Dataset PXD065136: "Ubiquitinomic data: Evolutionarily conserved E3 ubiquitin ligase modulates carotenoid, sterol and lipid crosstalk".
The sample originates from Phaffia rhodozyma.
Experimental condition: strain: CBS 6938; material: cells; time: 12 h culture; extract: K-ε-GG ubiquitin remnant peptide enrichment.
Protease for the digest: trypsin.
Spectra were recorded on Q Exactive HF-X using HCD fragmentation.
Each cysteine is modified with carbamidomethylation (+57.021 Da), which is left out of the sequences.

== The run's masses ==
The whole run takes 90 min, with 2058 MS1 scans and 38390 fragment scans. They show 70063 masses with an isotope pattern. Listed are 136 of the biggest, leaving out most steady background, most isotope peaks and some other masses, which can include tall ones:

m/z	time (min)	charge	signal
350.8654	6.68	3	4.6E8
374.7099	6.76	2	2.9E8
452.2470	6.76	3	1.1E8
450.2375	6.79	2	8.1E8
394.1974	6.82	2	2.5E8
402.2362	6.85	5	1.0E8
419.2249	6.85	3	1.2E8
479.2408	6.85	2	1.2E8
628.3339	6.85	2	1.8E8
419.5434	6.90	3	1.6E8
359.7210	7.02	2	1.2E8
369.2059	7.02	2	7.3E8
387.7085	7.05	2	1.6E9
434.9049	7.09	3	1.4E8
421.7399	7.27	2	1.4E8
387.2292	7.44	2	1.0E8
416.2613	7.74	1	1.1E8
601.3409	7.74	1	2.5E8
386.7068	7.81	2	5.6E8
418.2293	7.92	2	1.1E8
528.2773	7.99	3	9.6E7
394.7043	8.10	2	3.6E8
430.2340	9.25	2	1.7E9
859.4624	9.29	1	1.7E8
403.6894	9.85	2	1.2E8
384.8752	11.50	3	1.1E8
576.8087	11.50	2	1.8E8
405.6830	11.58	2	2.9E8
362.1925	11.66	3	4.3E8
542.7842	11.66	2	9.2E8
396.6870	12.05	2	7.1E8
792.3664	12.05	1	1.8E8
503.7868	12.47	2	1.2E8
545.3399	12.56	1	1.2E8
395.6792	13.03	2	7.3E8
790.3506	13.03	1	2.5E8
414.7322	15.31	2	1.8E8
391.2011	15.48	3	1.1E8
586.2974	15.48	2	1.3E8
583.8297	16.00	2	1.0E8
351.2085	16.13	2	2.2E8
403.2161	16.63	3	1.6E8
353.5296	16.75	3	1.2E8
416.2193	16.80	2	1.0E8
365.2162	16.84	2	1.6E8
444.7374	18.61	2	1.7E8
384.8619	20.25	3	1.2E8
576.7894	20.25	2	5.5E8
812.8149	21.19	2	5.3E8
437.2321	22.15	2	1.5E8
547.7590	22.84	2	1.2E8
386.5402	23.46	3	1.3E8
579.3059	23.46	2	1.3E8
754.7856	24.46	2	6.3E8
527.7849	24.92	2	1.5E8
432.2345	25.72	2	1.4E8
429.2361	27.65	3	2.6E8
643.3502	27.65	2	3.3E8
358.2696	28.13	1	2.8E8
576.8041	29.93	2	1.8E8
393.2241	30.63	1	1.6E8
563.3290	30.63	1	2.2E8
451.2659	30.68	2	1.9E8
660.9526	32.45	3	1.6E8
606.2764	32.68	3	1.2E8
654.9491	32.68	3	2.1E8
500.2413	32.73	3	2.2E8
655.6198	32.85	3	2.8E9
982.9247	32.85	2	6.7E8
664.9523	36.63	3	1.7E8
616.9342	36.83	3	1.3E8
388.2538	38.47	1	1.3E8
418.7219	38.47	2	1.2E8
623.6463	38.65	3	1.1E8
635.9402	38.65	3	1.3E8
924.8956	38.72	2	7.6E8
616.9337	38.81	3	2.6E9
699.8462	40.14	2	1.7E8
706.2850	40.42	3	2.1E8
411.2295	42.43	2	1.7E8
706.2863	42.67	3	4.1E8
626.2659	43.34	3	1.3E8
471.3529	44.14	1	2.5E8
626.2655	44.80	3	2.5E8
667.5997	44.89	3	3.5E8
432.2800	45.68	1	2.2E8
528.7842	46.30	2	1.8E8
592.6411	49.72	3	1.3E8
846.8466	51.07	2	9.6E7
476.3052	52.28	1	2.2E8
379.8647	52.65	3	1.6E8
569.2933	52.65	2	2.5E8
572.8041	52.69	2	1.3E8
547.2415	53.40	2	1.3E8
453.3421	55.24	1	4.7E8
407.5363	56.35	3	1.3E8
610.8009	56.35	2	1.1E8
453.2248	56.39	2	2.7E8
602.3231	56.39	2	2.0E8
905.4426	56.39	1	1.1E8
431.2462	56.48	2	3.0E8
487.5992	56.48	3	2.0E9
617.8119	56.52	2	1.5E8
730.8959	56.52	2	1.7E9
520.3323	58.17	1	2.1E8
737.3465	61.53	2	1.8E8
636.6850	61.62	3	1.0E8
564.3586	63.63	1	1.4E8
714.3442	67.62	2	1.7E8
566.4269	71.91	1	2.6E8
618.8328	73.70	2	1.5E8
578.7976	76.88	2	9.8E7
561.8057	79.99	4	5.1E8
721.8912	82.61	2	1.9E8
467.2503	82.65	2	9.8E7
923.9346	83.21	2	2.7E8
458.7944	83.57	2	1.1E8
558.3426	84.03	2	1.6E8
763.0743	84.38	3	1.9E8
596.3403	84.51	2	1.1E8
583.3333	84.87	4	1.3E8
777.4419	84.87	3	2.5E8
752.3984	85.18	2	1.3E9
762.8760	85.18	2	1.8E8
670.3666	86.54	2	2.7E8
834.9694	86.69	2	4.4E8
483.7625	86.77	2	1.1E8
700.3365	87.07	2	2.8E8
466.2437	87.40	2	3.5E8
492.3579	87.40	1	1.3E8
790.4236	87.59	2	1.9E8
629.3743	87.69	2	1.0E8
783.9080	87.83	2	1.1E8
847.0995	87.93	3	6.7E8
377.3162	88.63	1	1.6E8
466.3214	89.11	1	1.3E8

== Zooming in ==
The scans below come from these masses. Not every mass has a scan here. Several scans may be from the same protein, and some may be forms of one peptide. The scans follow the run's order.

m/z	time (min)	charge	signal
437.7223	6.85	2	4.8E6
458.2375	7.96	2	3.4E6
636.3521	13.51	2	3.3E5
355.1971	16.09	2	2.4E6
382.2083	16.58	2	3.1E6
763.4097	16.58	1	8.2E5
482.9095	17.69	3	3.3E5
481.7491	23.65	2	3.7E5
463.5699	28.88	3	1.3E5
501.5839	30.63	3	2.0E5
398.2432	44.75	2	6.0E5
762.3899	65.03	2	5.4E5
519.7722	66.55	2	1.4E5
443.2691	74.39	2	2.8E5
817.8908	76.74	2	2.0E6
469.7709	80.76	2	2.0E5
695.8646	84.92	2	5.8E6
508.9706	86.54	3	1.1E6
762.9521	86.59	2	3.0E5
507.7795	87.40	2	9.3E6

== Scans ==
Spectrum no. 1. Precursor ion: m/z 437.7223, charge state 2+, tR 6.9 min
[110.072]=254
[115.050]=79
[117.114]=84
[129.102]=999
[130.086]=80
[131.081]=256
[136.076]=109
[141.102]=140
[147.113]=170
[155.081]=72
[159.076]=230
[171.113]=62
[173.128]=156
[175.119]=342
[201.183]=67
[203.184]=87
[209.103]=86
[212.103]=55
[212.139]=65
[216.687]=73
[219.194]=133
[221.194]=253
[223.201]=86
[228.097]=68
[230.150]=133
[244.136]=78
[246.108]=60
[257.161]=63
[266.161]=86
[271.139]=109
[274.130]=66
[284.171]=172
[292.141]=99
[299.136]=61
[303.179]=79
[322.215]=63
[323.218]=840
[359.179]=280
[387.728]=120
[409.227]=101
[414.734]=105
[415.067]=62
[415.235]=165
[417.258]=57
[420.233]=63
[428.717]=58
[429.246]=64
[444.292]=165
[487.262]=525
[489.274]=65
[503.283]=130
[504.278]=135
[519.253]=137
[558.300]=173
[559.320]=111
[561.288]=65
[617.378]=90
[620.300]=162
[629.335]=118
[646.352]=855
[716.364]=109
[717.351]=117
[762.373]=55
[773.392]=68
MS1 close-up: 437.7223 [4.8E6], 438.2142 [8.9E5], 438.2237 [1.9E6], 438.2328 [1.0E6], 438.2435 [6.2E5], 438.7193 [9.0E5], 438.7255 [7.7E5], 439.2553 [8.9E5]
Fragment annotation: {"131.081": "a(2)", "159.076": "b(2)", "175.119": "y(1)", "228.097": "b(3)-H2O", "244.136": "y(4)++", "246.108": "b(3)", "271.139": "y(5)-NH3++", "299.136": "b(4)-H2O", "303.179": "y(2)", "428.717": "precursor-H2O++", "487.262": "y(4)", "558.300": "y(5)", "629.335": "y(6)", "716.364": "y(7)", "773.392": "y(8)"}
Top candidate: TGSAAPSQR
Estimated confidence: 0.99
Runners-up: -
From: Uncharacterized conserved protein, contains TPR repeats (A0A0F7SP13, Phaffia rhodozyma)

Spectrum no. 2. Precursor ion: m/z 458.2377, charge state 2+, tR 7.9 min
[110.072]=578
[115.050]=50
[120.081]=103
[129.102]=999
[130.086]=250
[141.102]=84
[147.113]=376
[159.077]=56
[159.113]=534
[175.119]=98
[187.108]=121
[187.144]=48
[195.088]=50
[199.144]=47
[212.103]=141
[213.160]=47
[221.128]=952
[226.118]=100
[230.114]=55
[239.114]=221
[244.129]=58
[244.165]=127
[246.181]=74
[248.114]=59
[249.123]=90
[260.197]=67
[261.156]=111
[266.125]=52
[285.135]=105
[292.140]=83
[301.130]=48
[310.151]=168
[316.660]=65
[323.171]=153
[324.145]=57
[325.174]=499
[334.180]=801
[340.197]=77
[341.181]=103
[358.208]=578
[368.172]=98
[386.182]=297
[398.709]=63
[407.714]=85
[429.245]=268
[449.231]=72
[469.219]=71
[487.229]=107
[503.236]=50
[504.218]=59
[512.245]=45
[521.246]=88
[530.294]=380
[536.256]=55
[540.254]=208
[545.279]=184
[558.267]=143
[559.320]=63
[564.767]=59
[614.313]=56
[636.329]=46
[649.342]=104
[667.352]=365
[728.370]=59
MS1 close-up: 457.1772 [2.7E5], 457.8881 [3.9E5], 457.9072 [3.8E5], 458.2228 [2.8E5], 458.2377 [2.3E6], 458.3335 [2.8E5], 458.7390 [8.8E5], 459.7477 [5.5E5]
Fragment annotation: {"110.072": "immonium H", "120.081": "immonium F", "129.102": "y(1)-H2O", "130.086": "y(1)-NH3", "147.113": "y(1)", "212.103": "int. PN", "221.128": "a(2)", "239.114": "int. HT", "244.129": "y(2)-NH3", "249.123": "b(2)", "261.156": "y(2)", "285.135": "int. FH", "292.140": "int. HTA-H2O", "310.151": "int. HTA", "325.174": "y(6)-H2O++", "334.180": "y(6)++", "340.197": "y(3)-H2O", "341.181": "y(3)-NH3", "358.208": "y(3)", "368.172": "b(3)-H2O", "386.182": "b(3)", "398.709": "y(7)-H2O++", "407.714": "y(7)++", "429.245": "y(4)", "449.231": "precursor-H2O++", "469.219": "b(4)-H2O", "487.229": "b(4)", "530.294": "y(5)", "540.254": "b(5)-H2O", "558.267": "b(5)", "649.342": "y(6)-H2O", "667.352": "y(6)"}
Top candidate: TFHTAPNK
Estimated confidence: 0.99
Runners-up: -
From: fumarate hydratase (A0A0F7SL77, Phaffia rhodozyma)

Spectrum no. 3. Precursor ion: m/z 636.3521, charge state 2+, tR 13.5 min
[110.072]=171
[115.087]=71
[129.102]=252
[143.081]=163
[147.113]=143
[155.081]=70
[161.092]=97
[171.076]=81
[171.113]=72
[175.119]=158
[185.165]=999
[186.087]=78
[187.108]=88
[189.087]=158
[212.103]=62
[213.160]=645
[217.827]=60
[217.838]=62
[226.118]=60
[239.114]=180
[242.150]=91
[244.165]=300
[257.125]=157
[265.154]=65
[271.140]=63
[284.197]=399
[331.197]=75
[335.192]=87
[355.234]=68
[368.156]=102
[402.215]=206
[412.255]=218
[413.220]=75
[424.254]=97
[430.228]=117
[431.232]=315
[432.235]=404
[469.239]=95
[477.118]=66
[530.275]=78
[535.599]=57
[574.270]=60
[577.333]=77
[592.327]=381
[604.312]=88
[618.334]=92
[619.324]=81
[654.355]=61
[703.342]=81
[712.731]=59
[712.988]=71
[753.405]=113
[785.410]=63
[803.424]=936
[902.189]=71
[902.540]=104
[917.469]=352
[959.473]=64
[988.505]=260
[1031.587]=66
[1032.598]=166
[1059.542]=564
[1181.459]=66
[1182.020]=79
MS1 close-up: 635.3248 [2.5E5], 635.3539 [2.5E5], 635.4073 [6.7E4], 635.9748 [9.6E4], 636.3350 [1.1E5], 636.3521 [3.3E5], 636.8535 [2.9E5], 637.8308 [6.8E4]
Fragment annotation: none
Top candidate: not identified

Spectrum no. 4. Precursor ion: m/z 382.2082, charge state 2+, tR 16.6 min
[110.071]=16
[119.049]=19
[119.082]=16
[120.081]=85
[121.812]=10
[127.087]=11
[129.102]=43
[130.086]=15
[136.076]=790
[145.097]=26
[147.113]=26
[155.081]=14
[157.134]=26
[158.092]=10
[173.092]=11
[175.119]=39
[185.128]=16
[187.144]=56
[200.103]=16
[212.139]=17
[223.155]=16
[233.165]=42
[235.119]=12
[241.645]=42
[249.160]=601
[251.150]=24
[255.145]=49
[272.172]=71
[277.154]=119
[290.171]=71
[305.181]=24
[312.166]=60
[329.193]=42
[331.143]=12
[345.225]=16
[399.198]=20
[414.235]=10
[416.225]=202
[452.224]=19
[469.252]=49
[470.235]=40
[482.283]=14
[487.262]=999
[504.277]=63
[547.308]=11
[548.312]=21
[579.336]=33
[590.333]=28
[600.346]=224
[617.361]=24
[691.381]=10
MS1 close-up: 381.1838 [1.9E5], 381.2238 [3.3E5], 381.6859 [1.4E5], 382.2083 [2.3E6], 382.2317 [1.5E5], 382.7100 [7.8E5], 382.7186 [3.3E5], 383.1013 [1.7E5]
Fragment annotation: {"127.087": "int. GP-CO", "136.076": "immonium Y", "155.081": "int. GP", "157.134": "int. LA-CO", "158.092": "y(1)-NH3", "175.119": "y(1)", "185.128": "int. LA", "200.103": "y(4)-NH3++", "249.160": "a(2)", "255.145": "y(2)-NH3", "272.172": "y(2)", "277.154": "b(2)", "312.166": "y(3)-NH3", "329.193": "y(3)", "399.198": "y(4)-NH3", "416.225": "y(4)", "469.252": "y(5)-H2O", "470.235": "y(5)-NH3", "487.262": "y(5)", "600.346": "y(6)"}
Top candidate: YLASGPR
Estimated confidence: 0.99
Runners-up: -
From: fumarate hydratase (A0A0F7SL77, Phaffia rhodozyma)

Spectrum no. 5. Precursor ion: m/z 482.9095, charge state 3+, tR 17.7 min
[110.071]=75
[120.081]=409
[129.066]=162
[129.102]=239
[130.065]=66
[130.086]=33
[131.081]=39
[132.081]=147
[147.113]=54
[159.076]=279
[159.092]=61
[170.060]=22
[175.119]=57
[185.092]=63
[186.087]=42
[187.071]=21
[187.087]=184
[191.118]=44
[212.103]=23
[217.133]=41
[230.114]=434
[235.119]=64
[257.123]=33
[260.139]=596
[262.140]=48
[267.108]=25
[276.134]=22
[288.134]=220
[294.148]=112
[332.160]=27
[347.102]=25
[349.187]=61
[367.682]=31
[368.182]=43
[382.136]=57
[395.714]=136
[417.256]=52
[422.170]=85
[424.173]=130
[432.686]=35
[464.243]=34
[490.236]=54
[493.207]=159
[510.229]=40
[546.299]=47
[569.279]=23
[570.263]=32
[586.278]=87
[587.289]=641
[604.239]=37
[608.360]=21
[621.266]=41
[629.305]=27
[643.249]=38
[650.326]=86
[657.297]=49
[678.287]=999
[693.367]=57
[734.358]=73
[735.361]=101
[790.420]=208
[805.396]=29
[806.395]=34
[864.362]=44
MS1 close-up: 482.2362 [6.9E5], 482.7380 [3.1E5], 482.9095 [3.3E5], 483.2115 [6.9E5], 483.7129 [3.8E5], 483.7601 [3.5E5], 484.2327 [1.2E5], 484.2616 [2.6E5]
Fragment annotation: {"110.071": "immonium H", "120.081": "immonium F", "175.119": "y(1)", "395.714": "y(5)++", "417.256": "y(2)", "464.243": "y(6)++", "546.299": "y(3)", "586.278": "y(8)++", "629.305": "a(5)", "650.326": "y(9)++", "657.297": "b(5)", "693.367": "y(4)", "790.420": "y(5)"}
Top candidate: FKDEHPFEK[GG]R
Estimated confidence: 0.99
Runners-up: -
From: Autophagy-related protein (A0A0F7SE75, Phaffia rhodozyma)
Probable second peptide in the scan: TWGQACDK [z=2] - y(1) 147.113, y(2) 262.140, b(2) 288.134, y(3) 422.170, y(4) 493.207, y(5) 621.266, y(6) 678.287, y(7) 864.362

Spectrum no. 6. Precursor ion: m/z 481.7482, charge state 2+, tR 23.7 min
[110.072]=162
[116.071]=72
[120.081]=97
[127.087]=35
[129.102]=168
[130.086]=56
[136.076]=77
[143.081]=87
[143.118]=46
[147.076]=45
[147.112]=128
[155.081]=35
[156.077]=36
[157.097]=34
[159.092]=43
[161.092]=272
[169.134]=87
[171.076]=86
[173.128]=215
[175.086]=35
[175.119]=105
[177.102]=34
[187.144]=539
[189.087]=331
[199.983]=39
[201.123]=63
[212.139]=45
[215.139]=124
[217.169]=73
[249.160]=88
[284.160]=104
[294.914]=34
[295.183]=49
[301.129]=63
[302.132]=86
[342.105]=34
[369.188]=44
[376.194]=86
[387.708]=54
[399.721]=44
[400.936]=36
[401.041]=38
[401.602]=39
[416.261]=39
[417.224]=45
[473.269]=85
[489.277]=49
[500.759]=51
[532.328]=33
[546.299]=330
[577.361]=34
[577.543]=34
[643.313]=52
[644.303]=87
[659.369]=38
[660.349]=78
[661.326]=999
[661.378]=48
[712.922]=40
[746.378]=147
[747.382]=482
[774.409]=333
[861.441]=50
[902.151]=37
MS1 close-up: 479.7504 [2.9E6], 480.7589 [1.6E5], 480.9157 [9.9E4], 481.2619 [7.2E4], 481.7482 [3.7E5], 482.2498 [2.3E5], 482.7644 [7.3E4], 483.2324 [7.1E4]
Fragment annotation: {"161.092": "a(2)", "171.076": "b(2)-H2O", "173.128": "int. SL-CO", "175.119": "y(1)", "189.087": "b(2)", "201.123": "int. SL", "284.160": "b(3)-H2O", "376.194": "y(3)", "387.708": "y(7)++", "489.277": "y(4)", "546.299": "y(5)", "643.313": "y(6)-H2O", "644.303": "y(6)-NH3", "661.326": "y(6)", "774.409": "y(7)", "861.441": "y(8)"}
Top candidate: TSLN[Deamidated]GINSR
Estimated confidence: 0.99
Runners-up: -
From: Golgi SNAP receptor complex member 1 (A0A0F7SNR6, Phaffia rhodozyma)

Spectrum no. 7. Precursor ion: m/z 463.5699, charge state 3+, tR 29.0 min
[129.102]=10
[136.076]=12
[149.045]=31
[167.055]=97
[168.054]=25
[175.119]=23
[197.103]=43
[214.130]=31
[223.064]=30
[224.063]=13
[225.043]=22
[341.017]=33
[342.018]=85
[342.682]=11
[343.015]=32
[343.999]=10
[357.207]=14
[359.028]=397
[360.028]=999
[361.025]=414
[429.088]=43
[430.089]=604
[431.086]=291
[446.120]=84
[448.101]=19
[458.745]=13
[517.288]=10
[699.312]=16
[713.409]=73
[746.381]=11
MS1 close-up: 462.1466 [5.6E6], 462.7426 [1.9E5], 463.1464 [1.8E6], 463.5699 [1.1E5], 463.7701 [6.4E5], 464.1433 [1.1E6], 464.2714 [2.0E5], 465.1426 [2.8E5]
Fragment annotation: {"175.119": "y(1)", "458.745": "y(8)++", "746.381": "y(6)"}
Top candidate: NCVVGIEANEKR
Estimated confidence: 0.90
Runners-up: -
From: fumarate hydratase (A0A0F7SL77, Phaffia rhodozyma)

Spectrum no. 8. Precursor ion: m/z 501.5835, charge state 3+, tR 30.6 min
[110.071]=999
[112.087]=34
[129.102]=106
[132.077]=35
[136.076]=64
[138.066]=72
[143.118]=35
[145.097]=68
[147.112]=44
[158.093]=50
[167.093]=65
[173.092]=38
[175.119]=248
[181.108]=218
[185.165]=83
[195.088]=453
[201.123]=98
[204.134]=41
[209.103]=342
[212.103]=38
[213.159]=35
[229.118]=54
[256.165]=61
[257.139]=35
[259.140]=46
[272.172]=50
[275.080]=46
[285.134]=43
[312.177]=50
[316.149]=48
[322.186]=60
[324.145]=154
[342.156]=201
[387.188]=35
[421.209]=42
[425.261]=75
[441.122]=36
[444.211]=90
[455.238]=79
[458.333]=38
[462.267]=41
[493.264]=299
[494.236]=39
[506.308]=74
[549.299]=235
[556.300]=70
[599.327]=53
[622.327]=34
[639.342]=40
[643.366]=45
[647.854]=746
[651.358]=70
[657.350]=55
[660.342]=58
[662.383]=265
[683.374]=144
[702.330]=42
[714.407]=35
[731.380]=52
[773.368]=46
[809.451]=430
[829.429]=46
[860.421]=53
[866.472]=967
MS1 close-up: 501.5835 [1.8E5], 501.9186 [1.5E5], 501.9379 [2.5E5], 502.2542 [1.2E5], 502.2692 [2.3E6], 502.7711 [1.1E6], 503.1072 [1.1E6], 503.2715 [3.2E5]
Fragment annotation: {"112.087": "immonium R-NH3", "158.093": "y(1)-NH3", "175.119": "y(1)", "275.080": "b(2)", "556.300": "y(9)-H2O++", "660.342": "y(4)", "731.380": "y(5)", "860.421": "y(6)"}
Top candidate: NCVVGIEANEK[GG]R
Estimated confidence: 0.90
Runners-up: -
From: fumarate hydratase (A0A0F7SL77, Phaffia rhodozyma)
Probable second peptide in the scan: HGFISSVTR [z=2] - b(2) 195.088, b(3) 342.156, b(4) 455.238, y(4) 462.267, y(5) 549.299, y(6) 662.383, y(7) 809.451, y(8) 866.472

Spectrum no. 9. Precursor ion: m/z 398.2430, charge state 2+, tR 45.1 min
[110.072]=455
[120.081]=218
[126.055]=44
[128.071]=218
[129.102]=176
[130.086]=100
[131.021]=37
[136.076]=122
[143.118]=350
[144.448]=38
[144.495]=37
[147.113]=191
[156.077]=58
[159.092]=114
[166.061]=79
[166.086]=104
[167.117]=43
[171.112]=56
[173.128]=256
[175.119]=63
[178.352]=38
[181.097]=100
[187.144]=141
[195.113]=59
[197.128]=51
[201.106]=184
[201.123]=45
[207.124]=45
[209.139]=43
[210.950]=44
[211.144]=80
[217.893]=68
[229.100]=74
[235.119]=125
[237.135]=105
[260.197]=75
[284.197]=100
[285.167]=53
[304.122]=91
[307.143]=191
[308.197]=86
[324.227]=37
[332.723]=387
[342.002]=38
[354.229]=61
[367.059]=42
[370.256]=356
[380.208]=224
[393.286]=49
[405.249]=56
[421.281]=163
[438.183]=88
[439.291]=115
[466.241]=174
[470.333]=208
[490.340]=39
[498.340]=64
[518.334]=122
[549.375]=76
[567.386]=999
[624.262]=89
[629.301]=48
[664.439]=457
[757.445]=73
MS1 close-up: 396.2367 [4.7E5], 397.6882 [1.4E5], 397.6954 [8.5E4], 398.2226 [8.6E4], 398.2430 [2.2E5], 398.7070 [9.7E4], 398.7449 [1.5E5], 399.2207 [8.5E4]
Fragment annotation: {"129.102": "y(1)-H2O", "130.086": "y(1)-NH3", "147.113": "y(1)", "201.106": "a(2)", "229.100": "b(2)", "260.197": "y(2)", "284.197": "y(5)++", "308.197": "int. PPL", "324.227": "int. PLI", "332.723": "y(6)++", "405.249": "int. PPPL", "421.281": "int. PPLI", "470.333": "y(4)", "518.334": "int. PPPLI", "567.386": "y(5)", "664.439": "y(6)"}
Top candidate: MPPPLIK
Estimated confidence: 0.98
Runners-up: -
From: fumarate hydratase (A0A0F7SL77, Phaffia rhodozyma)

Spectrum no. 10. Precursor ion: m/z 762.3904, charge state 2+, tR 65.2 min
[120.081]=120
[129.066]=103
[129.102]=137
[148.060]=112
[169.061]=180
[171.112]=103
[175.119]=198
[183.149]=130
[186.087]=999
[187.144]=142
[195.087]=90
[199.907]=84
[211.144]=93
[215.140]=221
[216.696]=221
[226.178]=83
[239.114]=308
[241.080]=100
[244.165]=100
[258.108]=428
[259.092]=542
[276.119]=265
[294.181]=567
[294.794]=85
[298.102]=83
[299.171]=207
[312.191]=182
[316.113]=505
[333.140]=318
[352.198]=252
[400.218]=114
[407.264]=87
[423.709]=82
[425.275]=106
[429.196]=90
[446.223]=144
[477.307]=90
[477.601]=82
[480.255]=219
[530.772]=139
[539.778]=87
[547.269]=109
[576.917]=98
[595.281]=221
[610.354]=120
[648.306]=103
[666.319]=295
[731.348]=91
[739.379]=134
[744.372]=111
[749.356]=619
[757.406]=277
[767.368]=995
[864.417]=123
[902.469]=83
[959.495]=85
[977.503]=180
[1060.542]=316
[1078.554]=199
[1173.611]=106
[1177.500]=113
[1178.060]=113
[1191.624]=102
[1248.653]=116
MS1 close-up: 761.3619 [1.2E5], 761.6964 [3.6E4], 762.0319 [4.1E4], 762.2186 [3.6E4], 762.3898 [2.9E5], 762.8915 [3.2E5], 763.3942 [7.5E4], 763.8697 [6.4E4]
Fragment annotation: {"148.060": "y(1)", "171.112": "int. LG", "183.149": "int. PL-CO", "186.087": "int. GQ", "187.144": "int. LT-CO", "211.144": "int. PL", "215.140": "int. LT", "239.114": "b(2)", "258.108": "y(2)-H2O", "259.092": "y(2)-NH3", "276.119": "y(2)", "294.181": "int. TPL-H2O", "299.171": "int. LGQ", "312.191": "int. TPL", "316.113": "y(3)-NH3", "333.140": "y(3)", "352.198": "b(3)", "400.218": "int. TLGQ", "423.709": "b(8)-H2O++", "425.275": "int. PLTL", "429.196": "y(4)-NH3", "446.223": "y(4)", "480.255": "b(4)", "530.772": "b(10)-H2O++", "539.778": "b(10)++", "547.269": "y(5)", "595.281": "b(5)", "610.354": "int. PLTLGQ", "648.306": "b(6)-H2O", "666.319": "b(6)", "749.356": "b(7)-H2O", "757.406": "y(7)", "767.368": "b(7)", "864.417": "b(8)", "959.495": "b(9)-H2O", "977.503": "b(9)", "1060.542": "b(10)-H2O", "1078.554": "b(10)", "1173.611": "b(11)-H2O", "1191.624": "b(11)", "1248.653": "b(12)"}
Top candidate: THLQDATPLTLGQE
Estimated confidence: 0.99
Runners-up: -
From: fumarate hydratase (A0A0F7SL77, Phaffia rhodozyma)

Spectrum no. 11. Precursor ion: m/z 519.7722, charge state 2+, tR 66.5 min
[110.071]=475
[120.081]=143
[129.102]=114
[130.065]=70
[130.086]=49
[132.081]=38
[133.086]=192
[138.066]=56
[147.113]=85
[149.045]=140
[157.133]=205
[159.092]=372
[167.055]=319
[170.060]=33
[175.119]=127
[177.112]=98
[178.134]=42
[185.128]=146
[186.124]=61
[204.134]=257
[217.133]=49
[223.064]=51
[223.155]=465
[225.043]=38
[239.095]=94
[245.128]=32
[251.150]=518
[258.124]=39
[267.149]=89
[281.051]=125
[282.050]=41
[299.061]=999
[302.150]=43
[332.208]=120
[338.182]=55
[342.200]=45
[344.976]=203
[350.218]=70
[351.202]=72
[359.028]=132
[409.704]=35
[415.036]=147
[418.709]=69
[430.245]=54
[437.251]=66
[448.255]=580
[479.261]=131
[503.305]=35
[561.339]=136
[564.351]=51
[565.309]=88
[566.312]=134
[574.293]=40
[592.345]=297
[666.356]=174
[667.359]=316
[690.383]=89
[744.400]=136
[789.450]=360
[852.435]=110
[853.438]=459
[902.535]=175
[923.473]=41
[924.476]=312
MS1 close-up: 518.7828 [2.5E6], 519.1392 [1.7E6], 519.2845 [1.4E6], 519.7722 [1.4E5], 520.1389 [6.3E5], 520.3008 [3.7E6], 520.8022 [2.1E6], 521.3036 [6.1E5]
Fragment annotation: {"120.081": "immonium F", "175.119": "y(1)", "245.128": "y(2)-NH3", "267.149": "a(2)", "574.293": "y(5)", "744.400": "y(7)"}
Top candidate: FFGITNPSR
Estimated confidence: 0.90
Runners-up: -
From: Uncharacterized protein (A0A0F7STG4, Phaffia rhodozyma)
Probable second peptide in the scan: HLVELPFGK [z=2] - y(1) 147.113, y(2) 204.134, b(2) 251.150, b(3) 350.218, y(3) 351.202, y(4) 448.255, b(4) 479.261, y(5) 561.339, b(5) 592.345, y(6) 690.383, y(7) 789.450, y(8) 902.535

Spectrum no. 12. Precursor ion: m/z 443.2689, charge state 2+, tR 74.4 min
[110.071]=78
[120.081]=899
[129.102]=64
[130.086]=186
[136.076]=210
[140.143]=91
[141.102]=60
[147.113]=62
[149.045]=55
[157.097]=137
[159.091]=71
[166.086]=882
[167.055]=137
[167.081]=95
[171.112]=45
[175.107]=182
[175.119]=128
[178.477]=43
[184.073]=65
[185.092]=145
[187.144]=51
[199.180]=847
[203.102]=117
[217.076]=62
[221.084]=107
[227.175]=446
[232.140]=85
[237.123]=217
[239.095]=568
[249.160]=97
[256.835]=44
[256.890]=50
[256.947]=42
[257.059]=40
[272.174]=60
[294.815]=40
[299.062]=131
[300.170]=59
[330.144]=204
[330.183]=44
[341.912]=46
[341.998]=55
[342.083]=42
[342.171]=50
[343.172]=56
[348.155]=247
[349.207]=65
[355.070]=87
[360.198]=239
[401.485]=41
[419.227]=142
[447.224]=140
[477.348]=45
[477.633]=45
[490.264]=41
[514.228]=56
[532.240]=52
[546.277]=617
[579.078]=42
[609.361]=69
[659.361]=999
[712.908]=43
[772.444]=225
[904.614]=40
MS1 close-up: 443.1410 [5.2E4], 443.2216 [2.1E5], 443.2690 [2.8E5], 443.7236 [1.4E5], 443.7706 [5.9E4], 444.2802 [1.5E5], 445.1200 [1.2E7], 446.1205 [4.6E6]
Fragment annotation: {"159.091": "immonium W", "175.119": "y(1)", "199.180": "a(2)", "227.175": "b(2)", "232.140": "y(2)", "330.183": "y(5)++", "343.172": "y(3)-NH3", "360.198": "y(3)", "546.277": "y(4)", "659.361": "y(5)", "772.444": "y(6)"}
Top candidate: LLLWQGR
Estimated confidence: 0.99
Runners-up: -
From: Uncharacterized conserved protein, contains TPR repeats (A0A0F7SP13, Phaffia rhodozyma)

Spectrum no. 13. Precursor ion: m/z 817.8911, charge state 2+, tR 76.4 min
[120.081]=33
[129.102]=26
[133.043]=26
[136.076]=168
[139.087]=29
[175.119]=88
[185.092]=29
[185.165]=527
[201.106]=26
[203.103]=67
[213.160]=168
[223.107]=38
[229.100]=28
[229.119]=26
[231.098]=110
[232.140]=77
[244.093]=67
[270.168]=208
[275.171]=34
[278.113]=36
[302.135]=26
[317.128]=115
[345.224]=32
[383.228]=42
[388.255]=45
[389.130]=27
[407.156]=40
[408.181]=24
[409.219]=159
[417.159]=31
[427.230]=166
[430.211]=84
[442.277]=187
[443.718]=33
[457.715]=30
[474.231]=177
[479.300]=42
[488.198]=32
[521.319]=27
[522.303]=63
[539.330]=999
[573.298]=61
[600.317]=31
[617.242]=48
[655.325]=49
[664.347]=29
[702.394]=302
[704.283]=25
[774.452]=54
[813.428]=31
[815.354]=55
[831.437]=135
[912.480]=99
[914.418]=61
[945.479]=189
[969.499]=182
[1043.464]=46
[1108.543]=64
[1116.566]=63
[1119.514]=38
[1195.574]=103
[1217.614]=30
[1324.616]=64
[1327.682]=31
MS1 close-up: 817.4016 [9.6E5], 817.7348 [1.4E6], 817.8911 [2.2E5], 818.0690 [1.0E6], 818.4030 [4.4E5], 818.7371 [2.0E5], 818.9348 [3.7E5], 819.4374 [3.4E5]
Fragment annotation: {"120.081": "immonium F", "175.119": "y(1)", "203.103": "a(2)", "231.098": "b(2)", "302.135": "b(3)", "417.159": "b(4)", "474.231": "y(4)", "573.298": "y(5)", "704.283": "b(7)-H2O", "912.480": "y(8)", "914.418": "b(9)-H2O", "969.499": "y(9)", "1043.464": "b(10)-H2O", "1116.566": "y(10)", "1217.614": "y(11)"}
Top candidate: TEADTFGPLEVPSDR picked at isotope +1
Estimated confidence: 0.99
Runners-up: -
From: fumarate hydratase (A0A0F7SL77, Phaffia rhodozyma)

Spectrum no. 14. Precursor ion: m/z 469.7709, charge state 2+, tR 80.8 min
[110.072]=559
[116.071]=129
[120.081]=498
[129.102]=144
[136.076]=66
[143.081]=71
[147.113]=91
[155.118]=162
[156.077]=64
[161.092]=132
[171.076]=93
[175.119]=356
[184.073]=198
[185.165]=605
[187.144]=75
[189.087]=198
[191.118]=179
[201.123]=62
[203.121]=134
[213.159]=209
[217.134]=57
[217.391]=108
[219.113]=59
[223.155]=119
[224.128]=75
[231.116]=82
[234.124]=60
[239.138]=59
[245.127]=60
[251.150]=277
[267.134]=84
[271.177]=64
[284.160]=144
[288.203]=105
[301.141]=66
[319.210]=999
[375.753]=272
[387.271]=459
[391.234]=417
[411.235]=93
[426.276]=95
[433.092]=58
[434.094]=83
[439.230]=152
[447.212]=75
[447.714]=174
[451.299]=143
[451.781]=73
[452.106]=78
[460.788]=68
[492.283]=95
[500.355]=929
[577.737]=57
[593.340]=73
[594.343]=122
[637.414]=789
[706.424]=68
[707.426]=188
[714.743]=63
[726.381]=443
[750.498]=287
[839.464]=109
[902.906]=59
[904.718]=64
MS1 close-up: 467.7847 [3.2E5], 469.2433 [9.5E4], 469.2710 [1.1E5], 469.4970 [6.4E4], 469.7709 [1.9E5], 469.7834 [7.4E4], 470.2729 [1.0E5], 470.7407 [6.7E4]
Fragment annotation: {"120.081": "immonium F", "129.102": "y(1)-H2O", "147.113": "y(1)", "185.165": "a(2)", "213.159": "b(2)", "391.234": "y(3)", "411.235": "y(7)-H2O++", "492.283": "y(4)", "726.381": "y(6)", "839.464": "y(7)"}
Top candidate: VLSFTPFK
Estimated confidence: 0.98
Runners-up: -
From: Uncharacterized conserved protein, contains TPR repeats (A0A0F7SP13, Phaffia rhodozyma)

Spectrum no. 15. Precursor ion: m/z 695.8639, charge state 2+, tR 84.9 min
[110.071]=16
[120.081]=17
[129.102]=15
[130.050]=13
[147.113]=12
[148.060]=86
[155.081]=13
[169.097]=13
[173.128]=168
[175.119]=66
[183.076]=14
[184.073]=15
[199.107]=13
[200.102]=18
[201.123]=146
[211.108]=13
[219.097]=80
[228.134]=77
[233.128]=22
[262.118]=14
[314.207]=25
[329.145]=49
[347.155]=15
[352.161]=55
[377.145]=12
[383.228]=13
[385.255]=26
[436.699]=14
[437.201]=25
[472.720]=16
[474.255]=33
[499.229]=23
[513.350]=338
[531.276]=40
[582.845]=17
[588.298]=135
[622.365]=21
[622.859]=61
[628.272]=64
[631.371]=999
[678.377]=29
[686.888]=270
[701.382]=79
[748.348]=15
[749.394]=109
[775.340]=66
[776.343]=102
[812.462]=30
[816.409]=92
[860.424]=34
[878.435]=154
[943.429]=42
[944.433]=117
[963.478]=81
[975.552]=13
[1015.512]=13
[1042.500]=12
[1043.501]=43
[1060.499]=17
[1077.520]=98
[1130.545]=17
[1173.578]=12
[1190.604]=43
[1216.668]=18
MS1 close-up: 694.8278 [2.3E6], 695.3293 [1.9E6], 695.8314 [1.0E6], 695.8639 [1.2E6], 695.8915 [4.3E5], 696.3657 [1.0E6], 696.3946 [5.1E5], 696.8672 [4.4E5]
Fragment annotation: {"120.081": "immonium F", "129.102": "y(1)-H2O", "147.113": "y(1)", "173.128": "a(2)", "201.123": "b(2)", "228.134": "int. IGG", "314.207": "b(3)", "377.145": "int. NFD", "474.255": "y(4)", "531.276": "y(5)", "588.298": "y(6)", "701.382": "y(7)", "816.409": "y(8)", "963.478": "y(9)", "1060.499": "y(10)-NH3", "1077.520": "y(10)", "1173.578": "y(11)-NH3", "1190.604": "y(11)"}
Top candidate: SLLNFDIGGPTEK
Estimated confidence: 0.99
Runners-up: -
From: fumarate hydratase (A0A0F7SL77, Phaffia rhodozyma)
Probable second peptide in the scan: DVHFEFPAVQAE [z=2] - y(1) 148.060, y(2) 219.097, y(3) 347.155, b(3) 352.161, b(4) 499.229, b(5) 628.272, b(6) 775.340, b(8) 943.429, b(9) 1042.500

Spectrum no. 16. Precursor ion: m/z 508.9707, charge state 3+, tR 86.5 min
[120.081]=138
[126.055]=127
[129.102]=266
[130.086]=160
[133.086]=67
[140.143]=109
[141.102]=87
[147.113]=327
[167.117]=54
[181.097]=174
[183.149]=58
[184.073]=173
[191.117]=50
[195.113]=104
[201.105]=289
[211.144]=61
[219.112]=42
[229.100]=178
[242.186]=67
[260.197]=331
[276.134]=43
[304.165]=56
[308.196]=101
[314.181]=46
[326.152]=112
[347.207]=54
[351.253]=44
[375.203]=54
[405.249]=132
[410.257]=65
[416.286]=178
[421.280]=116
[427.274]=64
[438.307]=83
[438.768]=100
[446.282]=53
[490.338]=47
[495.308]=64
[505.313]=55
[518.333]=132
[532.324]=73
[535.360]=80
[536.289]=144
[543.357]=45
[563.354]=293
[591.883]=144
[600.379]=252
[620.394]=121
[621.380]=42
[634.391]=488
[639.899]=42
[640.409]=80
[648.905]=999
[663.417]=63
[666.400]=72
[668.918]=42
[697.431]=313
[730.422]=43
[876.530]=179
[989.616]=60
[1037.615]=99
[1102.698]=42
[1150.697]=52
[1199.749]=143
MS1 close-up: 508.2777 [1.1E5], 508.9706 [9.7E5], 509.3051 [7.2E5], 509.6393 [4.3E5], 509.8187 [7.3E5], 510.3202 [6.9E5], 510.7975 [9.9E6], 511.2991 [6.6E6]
Against scan 9, the neutral mass is about 729.42 Da heavier. Shared peaks include that scan's b(2), y(1) and y(2). Shifted by that mass, divided by the ion's charge: scan 9's y(4) to 1199.749 (y(10) here), y(5)++ to 648.905 (y(11)++ here), y(6)++ to 697.431 (y(12)++ here).
Fragment annotation: {"120.081": "immonium F", "129.102": "y(1)-H2O", "130.086": "y(1)-NH3", "147.113": "y(1)", "167.117": "int. PP-CO", "183.149": "int. PL-CO", "191.117": "int. AF-CO", "195.113": "int. PP", "201.105": "a(2)", "211.144": "int. PL", "219.112": "int. AF", "229.100": "b(2)", "242.186": "y(2)-H2O", "260.197": "y(2)", "276.134": "int. AFG", "304.165": "int. FGV", "308.196": "int. PPL", "314.181": "int. K[GG]A", "326.152": "b(3)", "375.203": "int. AFGV", "405.249": "int. PPPL", "416.286": "y(4)", "421.280": "int. PPLI", "438.768": "y(7)++", "495.308": "y(8)++", "518.333": "int. PPPLI", "536.289": "b(5)", "563.354": "y(5)", "600.379": "y(10)++", "634.391": "y(6)", "648.905": "y(11)++", "663.417": "int. PPLIK[GG]", "697.431": "y(12)++", "876.530": "y(7)", "989.616": "y(8)", "1102.698": "y(9)", "1199.749": "y(10)"}
Top candidate: MPPPLIK[GG]AFGVLK
Estimated confidence: 0.99
Runners-up: -
From: fumarate hydratase (A0A0F7SL77, Phaffia rhodozyma)

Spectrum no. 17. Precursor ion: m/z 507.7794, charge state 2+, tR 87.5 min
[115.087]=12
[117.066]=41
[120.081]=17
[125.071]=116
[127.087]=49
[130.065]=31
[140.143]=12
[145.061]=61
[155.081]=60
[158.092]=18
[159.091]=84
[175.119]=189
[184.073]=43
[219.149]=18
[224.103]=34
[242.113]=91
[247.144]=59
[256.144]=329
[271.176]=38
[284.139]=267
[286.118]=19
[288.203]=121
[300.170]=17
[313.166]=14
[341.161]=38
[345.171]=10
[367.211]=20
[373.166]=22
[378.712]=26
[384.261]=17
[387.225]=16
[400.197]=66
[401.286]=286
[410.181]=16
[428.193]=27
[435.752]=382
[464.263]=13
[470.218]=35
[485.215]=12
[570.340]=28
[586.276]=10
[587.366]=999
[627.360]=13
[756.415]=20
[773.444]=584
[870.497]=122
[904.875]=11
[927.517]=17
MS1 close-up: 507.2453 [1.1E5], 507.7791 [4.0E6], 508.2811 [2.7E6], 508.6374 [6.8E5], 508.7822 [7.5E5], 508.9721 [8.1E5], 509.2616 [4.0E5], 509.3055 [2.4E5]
Fragment annotation: {"117.066": "a(2)", "127.087": "int. GP-CO", "145.061": "b(2)", "155.081": "int. GP", "158.092": "y(1)-NH3", "159.091": "immonium W", "175.119": "y(1)", "224.103": "b(3)-H2O", "242.113": "b(3)", "256.144": "int. PW-CO", "271.176": "y(2)-NH3", "284.139": "int. PW", "288.203": "y(2)", "300.170": "int. WL", "341.161": "int. GPW", "345.171": "int. WW-CO", "373.166": "int. WW", "378.712": "y(5)-NH3++", "384.261": "y(3)-NH3", "387.225": "y(5)++", "400.197": "a(4)", "401.286": "y(3)", "410.181": "b(4)-H2O", "428.193": "b(4)", "435.752": "y(6)++", "464.263": "y(7)++", "470.218": "int. PWW", "570.340": "y(4)-NH3", "587.366": "y(4)", "756.415": "y(5)-NH3", "773.444": "y(5)", "870.497": "y(6)", "927.517": "y(7)"}
Top candidate: SGPWWLLR
Estimated confidence: 0.99
Runners-up: -
From: Uncharacterized conserved protein, contains TPR repeats (A0A0F7SP13, Phaffia rhodozyma)

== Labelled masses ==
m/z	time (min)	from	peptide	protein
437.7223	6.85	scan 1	TGSAAPSQR	Uncharacterized conserved protein, contains TPR repeats (A0A0F7SP13)
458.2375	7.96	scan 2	TFHTAPNK	fumarate hydratase (A0A0F7SL77)
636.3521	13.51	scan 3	unknown	-
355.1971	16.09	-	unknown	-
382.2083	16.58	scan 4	YLASGPR	fumarate hydratase (A0A0F7SL77)
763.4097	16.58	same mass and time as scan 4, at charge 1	YLASGPR	fumarate hydratase (A0A0F7SL77)
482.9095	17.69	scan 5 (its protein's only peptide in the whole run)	FKDEHPFEK[GG]R	Autophagy-related protein (A0A0F7SE75) (rests on one peptide)
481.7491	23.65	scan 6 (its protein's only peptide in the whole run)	TSLN[Deamidated]GINSR	Golgi SNAP receptor complex member 1 (A0A0F7SNR6) (rests on one peptide)
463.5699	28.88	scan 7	NCVVGIEANEKR	fumarate hydratase (A0A0F7SL77)
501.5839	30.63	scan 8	NCVVGIEANEK[GG]R	fumarate hydratase (A0A0F7SL77)
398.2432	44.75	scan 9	MPPPLIK	fumarate hydratase (A0A0F7SL77)
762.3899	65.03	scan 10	THLQDATPLTLGQE	fumarate hydratase (A0A0F7SL77)
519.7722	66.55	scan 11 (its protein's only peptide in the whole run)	FFGITNPSR	Uncharacterized protein (A0A0F7STG4) (rests on one peptide)
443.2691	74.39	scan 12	LLLWQGR	Uncharacterized conserved protein, contains TPR repeats (A0A0F7SP13)
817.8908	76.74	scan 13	TEADTFGPLEVPSDR picked at isotope +1	fumarate hydratase (A0A0F7SL77)
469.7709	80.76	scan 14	VLSFTPFK	Uncharacterized conserved protein, contains TPR repeats (A0A0F7SP13)
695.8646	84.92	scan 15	SLLNFDIGGPTEK	fumarate hydratase (A0A0F7SL77)
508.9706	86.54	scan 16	MPPPLIK[GG]AFGVLK	fumarate hydratase (A0A0F7SL77)
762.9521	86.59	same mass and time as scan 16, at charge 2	MPPPLIK[GG]AFGVLK	fumarate hydratase (A0A0F7SL77)
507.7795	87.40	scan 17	SGPWWLLR	Uncharacterized conserved protein, contains TPR repeats (A0A0F7SP13)

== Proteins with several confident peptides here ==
- Scans 1, 12, 14 and 17: 4 peptides of Uncharacterized conserved protein, contains TPR repeats (A0A0F7SP13, Phaffia rhodozyma). These scans cover residues 52-59, 188-195, 579-587 and 887-893 of its 1004 residues.
- Scans 2, 4, 7, 8, 9, 10, 13, 15 and 16: 8 peptides of fumarate hydratase (A0A0F7SL77, Phaffia rhodozyma). These scans cover residues 43-57, 66-91, 225-238, 295-302, 335-341 and 424-435 of its 503 residues.